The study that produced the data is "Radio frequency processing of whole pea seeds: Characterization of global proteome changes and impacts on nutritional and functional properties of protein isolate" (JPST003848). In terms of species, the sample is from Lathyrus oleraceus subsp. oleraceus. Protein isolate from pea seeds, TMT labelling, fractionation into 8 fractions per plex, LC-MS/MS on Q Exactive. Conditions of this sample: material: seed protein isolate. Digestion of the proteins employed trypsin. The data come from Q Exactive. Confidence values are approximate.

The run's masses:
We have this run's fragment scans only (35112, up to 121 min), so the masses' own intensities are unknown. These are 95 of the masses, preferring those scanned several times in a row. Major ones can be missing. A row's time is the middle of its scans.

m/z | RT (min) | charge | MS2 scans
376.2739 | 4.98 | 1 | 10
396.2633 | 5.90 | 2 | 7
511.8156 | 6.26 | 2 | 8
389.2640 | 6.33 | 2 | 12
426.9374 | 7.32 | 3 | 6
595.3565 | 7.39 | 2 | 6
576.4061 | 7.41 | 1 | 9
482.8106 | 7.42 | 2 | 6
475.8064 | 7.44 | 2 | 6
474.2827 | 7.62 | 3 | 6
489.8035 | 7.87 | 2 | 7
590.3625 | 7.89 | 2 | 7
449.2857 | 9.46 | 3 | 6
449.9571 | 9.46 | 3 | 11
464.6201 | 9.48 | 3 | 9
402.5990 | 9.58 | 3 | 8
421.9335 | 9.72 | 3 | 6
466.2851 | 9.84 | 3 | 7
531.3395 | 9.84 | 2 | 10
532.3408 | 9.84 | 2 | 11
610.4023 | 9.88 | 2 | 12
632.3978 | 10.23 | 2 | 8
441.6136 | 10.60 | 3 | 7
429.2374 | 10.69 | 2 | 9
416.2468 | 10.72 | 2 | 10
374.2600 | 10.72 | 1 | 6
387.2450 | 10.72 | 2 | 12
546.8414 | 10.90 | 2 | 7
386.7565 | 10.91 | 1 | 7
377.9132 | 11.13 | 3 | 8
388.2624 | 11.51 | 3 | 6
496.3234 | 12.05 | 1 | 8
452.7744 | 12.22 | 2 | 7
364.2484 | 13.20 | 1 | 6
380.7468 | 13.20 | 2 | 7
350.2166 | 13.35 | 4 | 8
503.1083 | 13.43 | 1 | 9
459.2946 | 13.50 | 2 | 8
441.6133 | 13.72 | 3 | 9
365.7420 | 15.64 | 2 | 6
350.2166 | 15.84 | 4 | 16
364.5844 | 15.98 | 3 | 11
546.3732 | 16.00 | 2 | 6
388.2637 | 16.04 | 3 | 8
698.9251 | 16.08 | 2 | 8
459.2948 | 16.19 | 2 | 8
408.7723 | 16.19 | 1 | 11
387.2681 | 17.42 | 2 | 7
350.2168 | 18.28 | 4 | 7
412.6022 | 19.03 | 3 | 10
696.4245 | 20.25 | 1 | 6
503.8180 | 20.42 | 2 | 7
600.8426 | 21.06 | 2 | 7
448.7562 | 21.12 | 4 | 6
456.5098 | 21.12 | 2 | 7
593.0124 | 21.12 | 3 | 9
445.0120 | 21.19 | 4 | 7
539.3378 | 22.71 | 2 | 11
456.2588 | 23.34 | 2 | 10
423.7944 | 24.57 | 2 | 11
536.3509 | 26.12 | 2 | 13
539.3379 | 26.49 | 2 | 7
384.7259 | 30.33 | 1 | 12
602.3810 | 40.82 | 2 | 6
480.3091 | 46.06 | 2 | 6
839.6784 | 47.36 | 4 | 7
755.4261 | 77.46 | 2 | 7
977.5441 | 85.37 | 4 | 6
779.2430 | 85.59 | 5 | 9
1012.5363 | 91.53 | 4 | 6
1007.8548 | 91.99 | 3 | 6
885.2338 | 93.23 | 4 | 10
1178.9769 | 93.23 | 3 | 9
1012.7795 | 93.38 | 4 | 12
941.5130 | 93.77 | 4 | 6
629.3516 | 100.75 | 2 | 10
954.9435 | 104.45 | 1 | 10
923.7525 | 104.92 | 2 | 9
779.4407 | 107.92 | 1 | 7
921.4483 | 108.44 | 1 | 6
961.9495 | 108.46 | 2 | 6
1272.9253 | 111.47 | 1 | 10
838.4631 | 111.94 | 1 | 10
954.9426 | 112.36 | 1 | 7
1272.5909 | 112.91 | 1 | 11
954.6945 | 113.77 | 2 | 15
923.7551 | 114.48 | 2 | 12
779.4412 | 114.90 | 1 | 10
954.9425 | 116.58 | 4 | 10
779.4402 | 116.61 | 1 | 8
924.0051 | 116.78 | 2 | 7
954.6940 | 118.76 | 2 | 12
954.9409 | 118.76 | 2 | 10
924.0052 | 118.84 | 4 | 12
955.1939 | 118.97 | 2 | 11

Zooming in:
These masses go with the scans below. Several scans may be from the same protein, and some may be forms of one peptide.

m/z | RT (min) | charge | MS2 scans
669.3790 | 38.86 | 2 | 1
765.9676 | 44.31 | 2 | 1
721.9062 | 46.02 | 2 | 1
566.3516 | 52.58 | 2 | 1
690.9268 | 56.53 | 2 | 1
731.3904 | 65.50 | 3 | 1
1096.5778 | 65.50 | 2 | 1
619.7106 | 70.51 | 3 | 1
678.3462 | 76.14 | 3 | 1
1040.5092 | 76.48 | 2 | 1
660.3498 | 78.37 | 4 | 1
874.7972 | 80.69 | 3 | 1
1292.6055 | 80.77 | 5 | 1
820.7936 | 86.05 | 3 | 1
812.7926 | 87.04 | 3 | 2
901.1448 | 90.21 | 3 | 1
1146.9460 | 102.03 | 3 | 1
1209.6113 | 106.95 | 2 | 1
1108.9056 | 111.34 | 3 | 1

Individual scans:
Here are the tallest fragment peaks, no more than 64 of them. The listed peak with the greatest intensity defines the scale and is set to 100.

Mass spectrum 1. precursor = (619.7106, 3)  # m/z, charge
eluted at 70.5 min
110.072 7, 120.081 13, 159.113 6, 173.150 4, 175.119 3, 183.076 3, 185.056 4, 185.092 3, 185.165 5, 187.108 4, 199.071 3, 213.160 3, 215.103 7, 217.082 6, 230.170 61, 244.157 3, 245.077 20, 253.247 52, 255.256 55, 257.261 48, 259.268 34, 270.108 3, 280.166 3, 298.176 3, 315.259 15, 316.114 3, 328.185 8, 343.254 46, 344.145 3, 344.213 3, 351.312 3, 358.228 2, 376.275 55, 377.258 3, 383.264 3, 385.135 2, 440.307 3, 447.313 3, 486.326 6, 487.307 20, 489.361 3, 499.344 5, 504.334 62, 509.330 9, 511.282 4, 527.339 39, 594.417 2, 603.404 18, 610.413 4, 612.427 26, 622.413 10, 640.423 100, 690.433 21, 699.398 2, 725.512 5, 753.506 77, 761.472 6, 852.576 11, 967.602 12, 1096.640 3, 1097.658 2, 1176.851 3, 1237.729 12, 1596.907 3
Likeliest peptide: [TMT6plex]-LPSILVDEASVQK[TMT6plex]
Certainty: secure
Protein: Proteasome subunit alpha type (KIW84_010262, A0A9D4YJD4)
Fragment matches:
376.275 y1
504.334 y2
603.404 y3
690.433 y4
761.472 y5
343.254 b1
440.307 b2
527.339 b3
640.423 b4
753.506 b5
852.576 b6
967.602 b7
1096.640 b8
486.326 y2-H2O
487.307 y2-NH3
244.157 y2-NH3(2+)
509.330 b3-H2O
622.413 b4-H2O
315.259 a1
499.344 a3
612.427 a4
725.512 a5
159.113 internal-SV-CO
185.092 internal-PS
185.165 internal-LV-CO
187.108 internal-SV
213.160 internal-LV
215.103 internal-VD
217.082 internal-DE-CO
245.077 internal-DE
280.166 internal-PSI-H2O
298.176 internal-PSI
316.114 internal-DEA
328.185 internal-LVD
344.145 internal-VDE
230.170 tag ion

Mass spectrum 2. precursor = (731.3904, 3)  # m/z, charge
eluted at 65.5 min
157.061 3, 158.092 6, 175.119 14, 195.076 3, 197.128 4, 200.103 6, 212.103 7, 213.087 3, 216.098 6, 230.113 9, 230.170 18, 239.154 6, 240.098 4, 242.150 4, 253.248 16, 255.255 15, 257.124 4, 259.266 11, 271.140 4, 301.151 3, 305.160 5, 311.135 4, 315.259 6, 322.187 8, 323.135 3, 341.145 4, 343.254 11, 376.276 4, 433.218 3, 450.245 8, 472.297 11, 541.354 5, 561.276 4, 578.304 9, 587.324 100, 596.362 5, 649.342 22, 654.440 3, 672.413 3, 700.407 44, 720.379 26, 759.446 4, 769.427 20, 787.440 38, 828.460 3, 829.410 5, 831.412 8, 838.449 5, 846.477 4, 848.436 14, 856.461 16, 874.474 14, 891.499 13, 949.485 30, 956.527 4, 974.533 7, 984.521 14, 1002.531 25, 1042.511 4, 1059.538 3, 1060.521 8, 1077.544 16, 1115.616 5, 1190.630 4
Likeliest peptide: [TMT6plex]-IEDLSSQLQTQAAQQFR
Certainty: secure
Protein: NAC-A/B domain-containing protein (KIW84_052228, A0A9D5AEZ1)
Fragment matches:
175.119 y1
322.187 y2
450.245 y3
578.304 y4
649.342 y5
720.379 y6
848.436 y7
949.485 y8
1077.544 y9
1190.630 y10
343.254 b1
472.297 b2
587.324 b3
700.407 b4
787.440 b5
874.474 b6
1002.531 b7
1115.616 b8
158.092 y1-NH3
305.160 y2-NH3
433.218 y3-NH3
561.276 y4-NH3
831.412 y7-NH3
1059.538 y9-H2O
1060.521 y9-NH3
769.427 b5-H2O
856.461 b6-H2O
984.521 b7-H2O
315.259 a1
672.413 a4
759.446 a5
846.477 a6
974.533 a7
200.103 internal-QA
212.103 internal-QT-H2O
216.098 internal-SQ
230.113 internal-QT
242.150 internal-QL
257.124 internal-QQ
271.140 internal-QAA
301.151 internal-TQA
230.170 tag ion

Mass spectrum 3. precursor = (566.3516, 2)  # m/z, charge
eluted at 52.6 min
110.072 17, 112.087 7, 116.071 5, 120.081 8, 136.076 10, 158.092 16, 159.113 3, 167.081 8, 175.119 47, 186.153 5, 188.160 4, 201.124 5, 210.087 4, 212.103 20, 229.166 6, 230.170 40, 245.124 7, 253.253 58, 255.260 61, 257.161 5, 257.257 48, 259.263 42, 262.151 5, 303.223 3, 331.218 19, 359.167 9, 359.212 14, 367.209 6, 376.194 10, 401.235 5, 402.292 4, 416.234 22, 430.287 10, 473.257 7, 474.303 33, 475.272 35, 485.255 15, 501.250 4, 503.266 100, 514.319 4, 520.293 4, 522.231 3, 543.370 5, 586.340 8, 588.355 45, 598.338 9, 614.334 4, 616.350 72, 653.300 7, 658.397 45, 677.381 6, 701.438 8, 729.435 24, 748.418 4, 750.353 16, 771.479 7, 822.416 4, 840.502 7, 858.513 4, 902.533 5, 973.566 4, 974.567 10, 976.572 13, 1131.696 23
Likeliest peptide: [TMT6plex]-TVLDLSVR
Certainty: secure
Protein: DUF2470 domain-containing protein (KIW84_032982, A0A9D5AXE0)
Fragment matches:
175.119 y1
474.303 y4
331.218 b1
430.287 b2
543.370 b3
658.397 b4
771.479 b5
858.513 b6
158.092 y1-NH3
257.161 y2-NH3
840.502 b6-H2O
303.223 a1
402.292 a2
1131.696 parent
112.087 imm(R-NH3)
230.170 tag ion

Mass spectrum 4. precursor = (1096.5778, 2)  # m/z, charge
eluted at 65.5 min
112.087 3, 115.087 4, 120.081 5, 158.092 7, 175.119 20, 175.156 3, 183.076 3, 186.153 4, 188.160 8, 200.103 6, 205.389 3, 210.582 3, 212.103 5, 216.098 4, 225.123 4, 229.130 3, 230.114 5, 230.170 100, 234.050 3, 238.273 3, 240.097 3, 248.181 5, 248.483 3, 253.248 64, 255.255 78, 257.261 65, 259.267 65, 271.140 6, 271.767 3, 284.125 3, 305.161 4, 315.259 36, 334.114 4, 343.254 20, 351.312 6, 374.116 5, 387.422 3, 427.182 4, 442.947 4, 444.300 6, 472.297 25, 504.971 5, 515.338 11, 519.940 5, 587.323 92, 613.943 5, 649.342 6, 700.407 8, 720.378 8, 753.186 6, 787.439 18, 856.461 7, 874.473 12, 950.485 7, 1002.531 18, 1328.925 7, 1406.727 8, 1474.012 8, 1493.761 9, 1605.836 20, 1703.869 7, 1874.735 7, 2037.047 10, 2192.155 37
Same neutral mass as scan 2, at another charge and at about the same time. The peaks in common include that scan's b3, b4, b5, b6, b7, y1, y5 and y6.
Likeliest peptide: [TMT6plex]-IEDLSSQLQTQAAQQFR
Certainty: secure
Protein: NAC-A/B domain-containing protein (KIW84_052228, A0A9D5AEZ1)
Fragment matches:
175.119 y1
649.342 y5
720.378 y6
1605.836 y14
343.254 b1
472.297 b2
587.323 b3
700.407 b4
787.439 b5
874.473 b6
1002.531 b7
158.092 y1-NH3
305.161 y2-NH3
856.461 b6-H2O
315.259 a1
444.300 a2
2192.155 parent
271.140 internal-QAA
112.087 imm(R-NH3)
120.081 imm(F)
230.170 tag ion

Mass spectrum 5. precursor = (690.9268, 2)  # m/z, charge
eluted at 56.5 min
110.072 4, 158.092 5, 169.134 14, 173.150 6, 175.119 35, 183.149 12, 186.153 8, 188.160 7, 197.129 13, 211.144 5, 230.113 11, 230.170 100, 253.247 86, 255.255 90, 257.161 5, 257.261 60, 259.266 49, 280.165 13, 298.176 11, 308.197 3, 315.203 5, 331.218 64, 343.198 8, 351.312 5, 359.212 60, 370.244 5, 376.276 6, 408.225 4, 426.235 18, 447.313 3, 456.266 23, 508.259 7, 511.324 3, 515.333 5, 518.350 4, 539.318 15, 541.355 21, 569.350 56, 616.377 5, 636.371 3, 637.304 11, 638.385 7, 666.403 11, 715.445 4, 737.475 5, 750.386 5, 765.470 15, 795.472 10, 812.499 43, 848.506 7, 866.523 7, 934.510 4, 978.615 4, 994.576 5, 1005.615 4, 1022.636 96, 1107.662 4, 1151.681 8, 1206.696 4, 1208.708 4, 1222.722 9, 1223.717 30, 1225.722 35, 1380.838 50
Likeliest peptide: [TMT6plex]-EPIPVTQLVR
Certainty: secure
Protein: Proteasome subunit alpha type (KIW84_010262, A0A9D4YJD4)
Fragment matches:
175.119 y1
515.333 y4
616.377 y5
715.445 y6
812.499 y7
1022.636 y9
359.212 b1
456.266 b2
569.350 b3
666.403 b4
765.470 b5
866.523 b6
994.576 b7
1107.662 b8
158.092 y1-NH3
257.161 y2-NH3
370.244 y3-NH3
795.472 y7-NH3
1005.615 y9-NH3
848.506 b6-H2O
331.218 a1
541.355 a3
737.475 a5
1380.838 parent
280.165 internal-PVT-H2O
298.176 internal-PVT
308.197 internal-PIP
343.198 internal-TQL
426.235 internal-PVTQ
539.318 internal-PVTQL
636.371 internal-PIPVTQ
638.385 internal-PVTQLV
230.170 tag ion

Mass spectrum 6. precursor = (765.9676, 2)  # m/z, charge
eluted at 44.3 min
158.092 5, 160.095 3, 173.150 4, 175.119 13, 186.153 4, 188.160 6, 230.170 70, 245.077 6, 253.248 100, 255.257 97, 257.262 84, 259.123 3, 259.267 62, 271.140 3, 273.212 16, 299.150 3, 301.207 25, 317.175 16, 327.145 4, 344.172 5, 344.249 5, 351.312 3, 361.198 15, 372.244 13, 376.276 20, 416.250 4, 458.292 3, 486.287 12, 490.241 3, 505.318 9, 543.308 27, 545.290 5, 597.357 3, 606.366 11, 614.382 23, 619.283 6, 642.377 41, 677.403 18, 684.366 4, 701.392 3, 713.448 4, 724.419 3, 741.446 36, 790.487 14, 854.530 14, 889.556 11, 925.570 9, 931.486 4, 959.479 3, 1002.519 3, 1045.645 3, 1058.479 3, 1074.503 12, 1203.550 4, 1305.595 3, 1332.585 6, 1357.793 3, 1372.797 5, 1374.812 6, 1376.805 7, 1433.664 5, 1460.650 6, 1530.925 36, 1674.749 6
Likeliest peptide: [TMT6plex]-AANGVVIATEK[TMT6plex]
Certainty: secure
Protein: Proteasome subunit alpha type (KIW84_010262, A0A9D4YJD4)
Fragment matches:
376.276 y1
505.318 y2
606.366 y3
677.403 y4
790.487 y5
889.556 y6
1045.645 y8
301.207 b1
372.244 b2
486.287 b3
543.308 b4
642.377 b5
741.446 b6
854.530 b7
925.570 b8
724.419 b6-NH3
273.212 a1
344.249 a2
458.292 a3
614.382 a5
713.448 a6
1530.925 parent
271.140 internal-NGV
230.170 tag ion
Apparently also in the isolation window: [TMT6plex]-WEREEDEEQVDEEWR, 3+, precursor 765.01. Ions: y1 175.119, y2 361.198, y3 490.241, b2 545.290, y4 619.283, b3 701.392, b5 959.479, b6 1074.503, b7 1203.550, b8 1332.585, b9 1460.650, b11 1674.749

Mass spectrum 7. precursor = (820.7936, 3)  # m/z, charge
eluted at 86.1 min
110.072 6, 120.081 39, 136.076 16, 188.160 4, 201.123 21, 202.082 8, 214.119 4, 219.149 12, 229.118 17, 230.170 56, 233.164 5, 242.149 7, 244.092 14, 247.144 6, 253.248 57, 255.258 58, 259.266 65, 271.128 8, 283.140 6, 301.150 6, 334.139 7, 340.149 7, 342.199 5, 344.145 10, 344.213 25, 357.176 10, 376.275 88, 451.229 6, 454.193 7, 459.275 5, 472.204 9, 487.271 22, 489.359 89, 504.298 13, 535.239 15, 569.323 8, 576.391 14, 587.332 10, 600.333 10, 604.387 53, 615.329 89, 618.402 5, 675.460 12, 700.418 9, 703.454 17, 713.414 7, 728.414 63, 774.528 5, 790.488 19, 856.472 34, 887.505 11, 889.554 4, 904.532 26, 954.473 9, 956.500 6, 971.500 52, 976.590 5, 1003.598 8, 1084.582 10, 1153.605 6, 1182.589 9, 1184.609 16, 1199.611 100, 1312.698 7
Likeliest peptide: none found

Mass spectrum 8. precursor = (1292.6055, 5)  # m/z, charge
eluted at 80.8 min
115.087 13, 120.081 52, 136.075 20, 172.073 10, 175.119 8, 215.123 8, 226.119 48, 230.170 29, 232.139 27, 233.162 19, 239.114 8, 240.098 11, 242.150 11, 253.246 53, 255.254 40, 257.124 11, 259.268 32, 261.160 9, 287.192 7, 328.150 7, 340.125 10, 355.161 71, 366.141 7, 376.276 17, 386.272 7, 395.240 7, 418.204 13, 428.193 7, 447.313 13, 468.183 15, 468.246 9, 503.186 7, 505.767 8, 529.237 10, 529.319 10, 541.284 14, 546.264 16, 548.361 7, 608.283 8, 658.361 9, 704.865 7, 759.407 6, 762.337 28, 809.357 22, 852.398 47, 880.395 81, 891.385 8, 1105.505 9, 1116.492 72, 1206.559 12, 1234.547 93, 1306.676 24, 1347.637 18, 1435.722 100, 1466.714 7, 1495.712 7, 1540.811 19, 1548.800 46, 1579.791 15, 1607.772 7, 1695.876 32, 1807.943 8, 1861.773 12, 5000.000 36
Likeliest peptide: no confident match

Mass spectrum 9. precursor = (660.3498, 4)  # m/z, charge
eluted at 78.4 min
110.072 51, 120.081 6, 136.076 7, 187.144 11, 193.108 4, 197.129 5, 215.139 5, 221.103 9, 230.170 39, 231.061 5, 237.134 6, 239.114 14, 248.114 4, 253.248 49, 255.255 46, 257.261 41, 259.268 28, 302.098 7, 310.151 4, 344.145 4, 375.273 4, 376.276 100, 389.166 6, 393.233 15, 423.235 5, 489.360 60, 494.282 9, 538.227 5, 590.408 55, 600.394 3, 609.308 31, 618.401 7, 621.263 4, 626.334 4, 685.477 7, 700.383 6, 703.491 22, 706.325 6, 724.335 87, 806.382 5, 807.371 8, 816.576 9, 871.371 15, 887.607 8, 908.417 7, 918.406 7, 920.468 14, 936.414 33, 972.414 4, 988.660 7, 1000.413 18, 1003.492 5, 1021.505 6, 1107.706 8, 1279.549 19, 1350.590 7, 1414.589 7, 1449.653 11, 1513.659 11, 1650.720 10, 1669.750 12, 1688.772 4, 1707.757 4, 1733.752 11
Likeliest peptide: [TMT6plex]-YTDDM[Oxidation]ELDDAVHTAILTLK[TMT6plex]
Certainty: secure
Protein: Proteasome subunit alpha type (KIW84_010262, A0A9D4YJD4)
Fragment matches:
376.276 y1
489.360 y2
590.408 y3
703.491 y4
816.576 y5
887.607 y6
988.660 y7
393.233 b1
494.282 b2
609.308 b3
724.335 b4
871.371 b5
1000.413 b6
1414.589 b10
1513.659 b11
1650.720 b12
685.477 y4-H2O
1107.706 y8-H2O
706.325 b4-H2O
807.371 b5-CH4SO
936.414 b6-CH4SO
1279.549 b9-CH4SO
1350.590 b10-CH4SO
1449.653 b11-CH4SO
1733.752 b13-H2O
972.414 a6
187.144 internal-LT-CO
197.129 internal-LT-H2O
215.139 internal-LT
221.103 internal-HT-H2O
231.061 internal-DD
237.134 internal-VH
239.114 internal-HT
302.098 internal-DDA
310.151 internal-HTA
344.145 internal-LDD
423.235 internal-HTAI
110.072 imm(H)
136.076 imm(Y)
230.170 tag ion

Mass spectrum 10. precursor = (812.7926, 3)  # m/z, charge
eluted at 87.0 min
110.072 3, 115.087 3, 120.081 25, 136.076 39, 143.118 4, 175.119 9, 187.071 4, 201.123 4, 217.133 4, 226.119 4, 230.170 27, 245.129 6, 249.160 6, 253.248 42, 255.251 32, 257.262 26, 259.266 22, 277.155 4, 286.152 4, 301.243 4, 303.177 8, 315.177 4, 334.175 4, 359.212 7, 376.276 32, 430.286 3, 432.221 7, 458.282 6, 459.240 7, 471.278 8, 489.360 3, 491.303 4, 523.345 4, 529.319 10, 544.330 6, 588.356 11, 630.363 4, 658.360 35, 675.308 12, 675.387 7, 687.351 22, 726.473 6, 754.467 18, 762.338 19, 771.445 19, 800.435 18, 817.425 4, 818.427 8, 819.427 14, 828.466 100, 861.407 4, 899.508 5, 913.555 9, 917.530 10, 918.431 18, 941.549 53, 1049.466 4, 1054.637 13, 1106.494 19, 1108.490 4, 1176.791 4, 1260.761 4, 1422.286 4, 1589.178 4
Likeliest peptide: [TMT6plex]-VTGGPLYFGDGLELLSPDK[TMT6plex]
Certainty: probable
Protein: Calcium-dependent phosphotriesterase superfamily protein (KIW84_064410, A0A9D4WA56)
Fragment matches:
376.276 y1
491.303 y2
588.356 y3
675.387 y4
430.286 b2
544.330 b4
754.467 b6
917.530 b7
771.445 y5-NH3
301.243 a1
726.473 a6
120.081 imm(F)
136.076 imm(Y)
230.170 tag ion
Apparently also in the isolation window: [TMT6plex]-EVAELGLLYLGMGVSGGEEGAR, 3+, precursor 812.76. Ions: y1 175.119, y3 303.177, y4 432.221, b2 458.282, b3 529.319, b4 658.360, y7 675.308, y8 762.338, b6 828.466, y9 861.407, y10 918.431, b7 941.549, y11 1049.466, b8 1054.637, y12 1106.494

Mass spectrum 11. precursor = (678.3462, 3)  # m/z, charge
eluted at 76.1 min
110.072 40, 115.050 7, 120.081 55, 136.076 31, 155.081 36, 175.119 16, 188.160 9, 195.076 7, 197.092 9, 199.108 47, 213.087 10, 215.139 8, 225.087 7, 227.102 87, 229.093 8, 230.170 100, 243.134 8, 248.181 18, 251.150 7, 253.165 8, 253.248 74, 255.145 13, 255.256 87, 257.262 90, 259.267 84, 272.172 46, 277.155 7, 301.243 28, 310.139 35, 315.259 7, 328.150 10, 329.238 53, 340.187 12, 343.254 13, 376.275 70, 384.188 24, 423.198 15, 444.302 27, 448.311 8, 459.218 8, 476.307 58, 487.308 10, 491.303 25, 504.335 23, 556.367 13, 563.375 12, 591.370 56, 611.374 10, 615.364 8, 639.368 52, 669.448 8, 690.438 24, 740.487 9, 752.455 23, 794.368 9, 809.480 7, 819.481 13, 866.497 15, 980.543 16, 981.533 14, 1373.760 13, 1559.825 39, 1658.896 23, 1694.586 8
Likeliest peptide: unidentified

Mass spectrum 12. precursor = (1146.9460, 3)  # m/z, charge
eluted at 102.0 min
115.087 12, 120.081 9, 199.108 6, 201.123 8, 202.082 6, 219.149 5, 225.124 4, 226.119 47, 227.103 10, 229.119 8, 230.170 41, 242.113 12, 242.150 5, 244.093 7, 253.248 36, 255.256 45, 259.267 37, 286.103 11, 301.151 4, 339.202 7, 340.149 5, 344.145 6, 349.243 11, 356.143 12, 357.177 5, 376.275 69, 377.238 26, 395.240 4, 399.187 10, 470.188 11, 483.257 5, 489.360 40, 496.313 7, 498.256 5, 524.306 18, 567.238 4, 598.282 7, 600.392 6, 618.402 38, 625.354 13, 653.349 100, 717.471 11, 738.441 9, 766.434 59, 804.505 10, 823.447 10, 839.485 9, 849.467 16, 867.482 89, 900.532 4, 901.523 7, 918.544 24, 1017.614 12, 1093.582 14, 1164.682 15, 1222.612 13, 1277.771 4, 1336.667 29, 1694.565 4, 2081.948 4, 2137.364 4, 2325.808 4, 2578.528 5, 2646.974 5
Likeliest peptide: no confident match

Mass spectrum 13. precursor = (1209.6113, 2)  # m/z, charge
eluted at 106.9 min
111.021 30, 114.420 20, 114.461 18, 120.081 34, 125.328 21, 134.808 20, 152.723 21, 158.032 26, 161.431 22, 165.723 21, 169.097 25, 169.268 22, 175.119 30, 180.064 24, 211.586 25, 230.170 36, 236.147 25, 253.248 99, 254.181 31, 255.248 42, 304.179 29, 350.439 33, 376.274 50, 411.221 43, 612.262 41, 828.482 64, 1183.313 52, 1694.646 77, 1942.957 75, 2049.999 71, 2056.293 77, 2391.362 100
Likeliest peptide: no reliable match

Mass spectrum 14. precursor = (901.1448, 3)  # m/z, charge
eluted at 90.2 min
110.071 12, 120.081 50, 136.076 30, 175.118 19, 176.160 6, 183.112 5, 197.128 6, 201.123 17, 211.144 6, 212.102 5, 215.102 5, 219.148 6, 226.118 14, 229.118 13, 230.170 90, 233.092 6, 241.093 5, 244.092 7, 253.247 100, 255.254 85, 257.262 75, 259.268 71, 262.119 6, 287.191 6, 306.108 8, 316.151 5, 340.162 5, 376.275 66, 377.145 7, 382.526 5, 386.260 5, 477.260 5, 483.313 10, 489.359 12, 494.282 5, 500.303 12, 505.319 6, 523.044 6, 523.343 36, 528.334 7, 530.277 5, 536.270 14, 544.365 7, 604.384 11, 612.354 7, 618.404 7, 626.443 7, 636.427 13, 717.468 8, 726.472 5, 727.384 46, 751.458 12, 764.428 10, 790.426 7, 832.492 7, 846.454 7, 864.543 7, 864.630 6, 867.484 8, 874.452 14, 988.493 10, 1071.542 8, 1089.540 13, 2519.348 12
Likeliest peptide: [TMT6plex]-GPVEDFNTVDLSGNYLDLFK[TMT6plex]
Certainty: secure
Protein: Granule-bound starch synthase 2, chloroplastic/amyloplastic (Q43093)
Fragment matches:
376.275 y1
523.343 y2
636.427 y3
751.458 y4
864.543 y5
287.191 b1
483.313 b3
612.354 b4
727.384 b5
874.452 b6
988.493 b7
1089.540 b8
846.454 a6
316.151 internal-TVD
377.145 internal-DFN
120.081 imm(F)
136.076 imm(Y)
230.170 tag ion

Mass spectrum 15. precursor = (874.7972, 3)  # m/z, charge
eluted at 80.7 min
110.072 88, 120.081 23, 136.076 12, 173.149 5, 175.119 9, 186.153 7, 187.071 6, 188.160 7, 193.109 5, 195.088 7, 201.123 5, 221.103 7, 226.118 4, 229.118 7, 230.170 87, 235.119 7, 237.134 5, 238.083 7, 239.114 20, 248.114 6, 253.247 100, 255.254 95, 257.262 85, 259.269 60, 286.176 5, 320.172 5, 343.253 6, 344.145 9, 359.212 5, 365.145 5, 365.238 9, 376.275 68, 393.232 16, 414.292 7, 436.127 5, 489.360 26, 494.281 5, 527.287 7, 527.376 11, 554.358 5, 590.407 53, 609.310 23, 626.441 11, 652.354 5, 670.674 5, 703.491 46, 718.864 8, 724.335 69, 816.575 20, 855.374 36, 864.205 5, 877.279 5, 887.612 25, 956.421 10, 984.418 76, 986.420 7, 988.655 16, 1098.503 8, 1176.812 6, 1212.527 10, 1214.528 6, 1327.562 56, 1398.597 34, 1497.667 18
Compared with scan 9, this peptide measures about 16.00 Da lighter. The peaks in common include that scan's b4, y1, y2, y3, y4, y5, y6 and y7. Shifted by that mass: that scan's b5 to 855.374, b6 to 984.418, b10 to 1398.597, b11 to 1497.667.
Likeliest peptide: [TMT6plex]-YTDDMELDDAVHTAILTLK[TMT6plex]
Certainty: secure
Protein: Proteasome subunit alpha type (KIW84_010262, A0A9D4YJD4)
Fragment matches:
376.275 y1
489.360 y2
590.407 y3
703.491 y4
816.575 y5
887.612 y6
988.655 y7
393.232 b1
494.281 b2
609.310 b3
724.335 b4
855.374 b5
984.418 b6
1212.527 b8
1327.562 b9
1398.597 b10
1497.667 b11
554.358 y8-H2O(2+)
365.238 a1
956.421 a6
187.071 internal-DA
201.123 internal-LD-CO
221.103 internal-HT-H2O
229.118 internal-LD
237.134 internal-VH
239.114 internal-HT
286.176 internal-TAI
344.145 internal-LDD
110.072 imm(H)
136.076 imm(Y)
230.170 tag ion

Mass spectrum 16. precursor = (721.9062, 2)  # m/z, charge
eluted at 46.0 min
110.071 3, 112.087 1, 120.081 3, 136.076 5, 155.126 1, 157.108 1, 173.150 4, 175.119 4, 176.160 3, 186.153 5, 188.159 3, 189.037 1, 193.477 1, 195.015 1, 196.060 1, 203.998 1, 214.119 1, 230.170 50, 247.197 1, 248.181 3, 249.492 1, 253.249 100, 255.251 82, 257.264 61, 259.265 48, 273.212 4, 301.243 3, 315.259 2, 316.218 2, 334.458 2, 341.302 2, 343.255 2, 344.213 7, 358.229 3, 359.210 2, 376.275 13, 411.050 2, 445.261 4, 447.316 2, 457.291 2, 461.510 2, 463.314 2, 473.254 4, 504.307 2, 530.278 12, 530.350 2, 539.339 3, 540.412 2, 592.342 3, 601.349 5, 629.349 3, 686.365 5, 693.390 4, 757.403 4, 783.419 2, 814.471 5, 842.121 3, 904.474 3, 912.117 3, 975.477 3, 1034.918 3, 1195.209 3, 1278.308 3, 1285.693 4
Likeliest peptide: [TMT6plex]-NEGVGAFYK[TMT6plex]
Certainty: probable
Protein: Uncharacterized protein (KIW84_071829, A0A9D4ZU85)
Fragment matches:
376.275 y1
539.339 y2
814.471 y5
344.213 b1
473.254 b2
530.278 b3
629.349 b4
686.365 b5
757.403 b6
904.474 b7
316.218 a1
445.261 a2
601.349 a4
120.081 imm(F)
136.076 imm(Y)
230.170 tag ion

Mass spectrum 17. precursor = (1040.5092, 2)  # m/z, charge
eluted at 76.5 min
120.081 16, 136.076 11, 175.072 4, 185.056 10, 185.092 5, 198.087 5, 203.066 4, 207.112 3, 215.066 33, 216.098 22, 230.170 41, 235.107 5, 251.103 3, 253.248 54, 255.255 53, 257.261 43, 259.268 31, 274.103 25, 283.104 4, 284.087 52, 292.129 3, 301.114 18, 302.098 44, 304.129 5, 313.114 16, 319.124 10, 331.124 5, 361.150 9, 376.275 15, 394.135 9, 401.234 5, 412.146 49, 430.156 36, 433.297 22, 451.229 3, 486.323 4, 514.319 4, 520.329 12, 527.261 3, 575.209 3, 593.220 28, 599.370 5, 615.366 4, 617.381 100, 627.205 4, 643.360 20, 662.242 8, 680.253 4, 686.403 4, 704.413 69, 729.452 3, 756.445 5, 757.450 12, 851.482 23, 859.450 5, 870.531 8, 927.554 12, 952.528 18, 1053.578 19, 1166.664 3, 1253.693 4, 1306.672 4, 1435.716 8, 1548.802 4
Likeliest peptide: [Acetyl]-GDSQYSFSLTTFSPSGK[TMT6plex]
Certainty: secure
Protein: Proteasome subunit alpha type (KIW84_010262, A0A9D4YJD4)
Fragment matches:
376.275 y1
433.297 y2
520.329 y3
617.381 y4
704.413 y5
851.482 y6
952.528 y7
1053.578 y8
1166.664 y9
1253.693 y10
215.066 b2
302.098 b3
430.156 b4
593.220 b5
680.253 b6
599.370 y4-H2O
686.403 y5-H2O
284.087 b3-H2O
412.146 b4-H2O
575.209 b5-H2O
662.242 b6-H2O
274.103 a3
175.072 internal-DS-CO
185.056 internal-DS-H2O
185.092 internal-SP
198.087 internal-SQ-H2O
203.066 internal-DS
207.112 internal-SF-CO
216.098 internal-SQ
235.107 internal-SF
251.103 internal-YS
292.129 internal-QY
313.114 internal-DSQ-H2O
331.124 internal-DSQ
120.081 imm(F)
136.076 imm(Y)
230.170 tag ion

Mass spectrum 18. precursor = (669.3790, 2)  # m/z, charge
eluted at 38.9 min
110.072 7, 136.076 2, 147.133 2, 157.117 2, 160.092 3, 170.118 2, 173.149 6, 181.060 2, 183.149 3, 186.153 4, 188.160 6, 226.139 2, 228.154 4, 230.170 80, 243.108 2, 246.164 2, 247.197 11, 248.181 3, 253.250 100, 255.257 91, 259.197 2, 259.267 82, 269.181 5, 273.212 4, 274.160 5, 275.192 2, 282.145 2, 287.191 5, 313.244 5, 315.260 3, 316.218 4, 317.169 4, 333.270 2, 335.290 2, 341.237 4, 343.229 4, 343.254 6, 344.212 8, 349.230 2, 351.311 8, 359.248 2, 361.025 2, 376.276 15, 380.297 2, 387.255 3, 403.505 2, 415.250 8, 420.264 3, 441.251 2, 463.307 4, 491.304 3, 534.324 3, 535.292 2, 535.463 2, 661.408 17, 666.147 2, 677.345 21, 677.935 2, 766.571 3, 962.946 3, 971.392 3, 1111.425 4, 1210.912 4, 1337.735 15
Likeliest peptide: [TMT6plex]-GQFDPTSK[TMT6plex]
Certainty: favoured
Protein: Ras- protein rabf1 (KIW84_064916, A0A9D4WBI9), if the peptide is right
Fragment matches:
376.276 y1
463.307 y2
661.408 y4
287.191 b1
415.250 b2
677.345 b4
359.248 y1-NH3
259.197 a1
387.255 a2
534.324 a3
230.170 tag ion

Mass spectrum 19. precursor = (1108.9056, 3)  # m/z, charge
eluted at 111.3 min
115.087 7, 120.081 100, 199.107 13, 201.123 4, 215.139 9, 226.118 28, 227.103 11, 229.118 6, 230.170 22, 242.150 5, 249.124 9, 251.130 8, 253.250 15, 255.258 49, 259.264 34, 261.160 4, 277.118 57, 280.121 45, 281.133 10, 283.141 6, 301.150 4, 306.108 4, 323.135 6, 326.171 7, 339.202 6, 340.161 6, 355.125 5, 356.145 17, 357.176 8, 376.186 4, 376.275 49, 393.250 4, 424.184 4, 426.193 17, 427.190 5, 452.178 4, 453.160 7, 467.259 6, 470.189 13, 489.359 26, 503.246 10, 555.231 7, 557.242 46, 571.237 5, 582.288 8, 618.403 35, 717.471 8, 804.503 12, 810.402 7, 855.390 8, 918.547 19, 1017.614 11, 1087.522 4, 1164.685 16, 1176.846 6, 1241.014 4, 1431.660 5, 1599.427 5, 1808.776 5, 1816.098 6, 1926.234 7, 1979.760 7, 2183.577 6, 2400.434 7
Likeliest peptide: no peptide assigned

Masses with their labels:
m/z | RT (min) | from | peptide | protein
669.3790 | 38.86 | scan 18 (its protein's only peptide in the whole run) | [TMT6plex]-GQFDPTSK[TMT6plex] (uncertain) | Ras- protein rabf1 (A0A9D4WBI9), if the peptide is right (rests on one peptide)
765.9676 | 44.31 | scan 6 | [TMT6plex]-AANGVVIATEK[TMT6plex] | Proteasome subunit alpha type (A0A9D4YJD4)
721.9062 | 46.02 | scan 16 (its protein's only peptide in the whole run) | [TMT6plex]-NEGVGAFYK[TMT6plex] | Uncharacterized protein (A0A9D4ZU85) (rests on one peptide)
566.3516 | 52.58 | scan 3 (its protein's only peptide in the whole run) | [TMT6plex]-TVLDLSVR | DUF2470 domain-containing protein (A0A9D5AXE0) (rests on one peptide)
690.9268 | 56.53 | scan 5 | [TMT6plex]-EPIPVTQLVR | Proteasome subunit alpha type (A0A9D4YJD4)
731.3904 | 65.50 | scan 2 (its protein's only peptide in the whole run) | [TMT6plex]-IEDLSSQLQTQAAQQFR | NAC-A/B domain-containing protein (A0A9D5AEZ1) (rests on one peptide)
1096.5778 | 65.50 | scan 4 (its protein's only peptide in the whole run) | [TMT6plex]-IEDLSSQLQTQAAQQFR | NAC-A/B domain-containing protein (A0A9D5AEZ1) (rests on one peptide)
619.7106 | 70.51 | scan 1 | [TMT6plex]-LPSILVDEASVQK[TMT6plex] | Proteasome subunit alpha type (A0A9D4YJD4)
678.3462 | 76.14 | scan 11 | unlabelled | -
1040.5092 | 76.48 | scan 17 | [Acetyl]-GDSQYSFSLTTFSPSGK[TMT6plex] | Proteasome subunit alpha type (A0A9D4YJD4)
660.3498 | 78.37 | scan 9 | [TMT6plex]-YTDDM[Oxidation]ELDDAVHTAILTLK[TMT6plex] | Proteasome subunit alpha type (A0A9D4YJD4)
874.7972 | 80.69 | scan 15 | [TMT6plex]-YTDDMELDDAVHTAILTLK[TMT6plex] | Proteasome subunit alpha type (A0A9D4YJD4)
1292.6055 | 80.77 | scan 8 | unlabelled | -
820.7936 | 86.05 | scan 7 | unlabelled | -
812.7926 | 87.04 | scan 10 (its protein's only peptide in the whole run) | [TMT6plex]-VTGGPLYFGDGLELLSPDK[TMT6plex] | Calcium-dependent phosphotriesterase superfamily protein (A0A9D4WA56) (rests on one peptide)
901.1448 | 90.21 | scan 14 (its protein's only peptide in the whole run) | [TMT6plex]-GPVEDFNTVDLSGNYLDLFK[TMT6plex] | Granule-bound starch synthase 2, chloroplastic/amyloplastic (Q43093) (rests on one peptide)
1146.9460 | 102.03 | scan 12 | unlabelled | -
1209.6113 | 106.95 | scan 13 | unlabelled | -
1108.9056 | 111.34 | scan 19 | unlabelled | -

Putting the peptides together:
- Scans 1, 5, 6, 9, 15 and 17: 5 peptides of Proteasome subunit alpha type (KIW84_010262, A0A9D4YJD4). These scans cover residues 2-18, 40-50, 52-64, 103-112 and 178-196 of its 235 residues.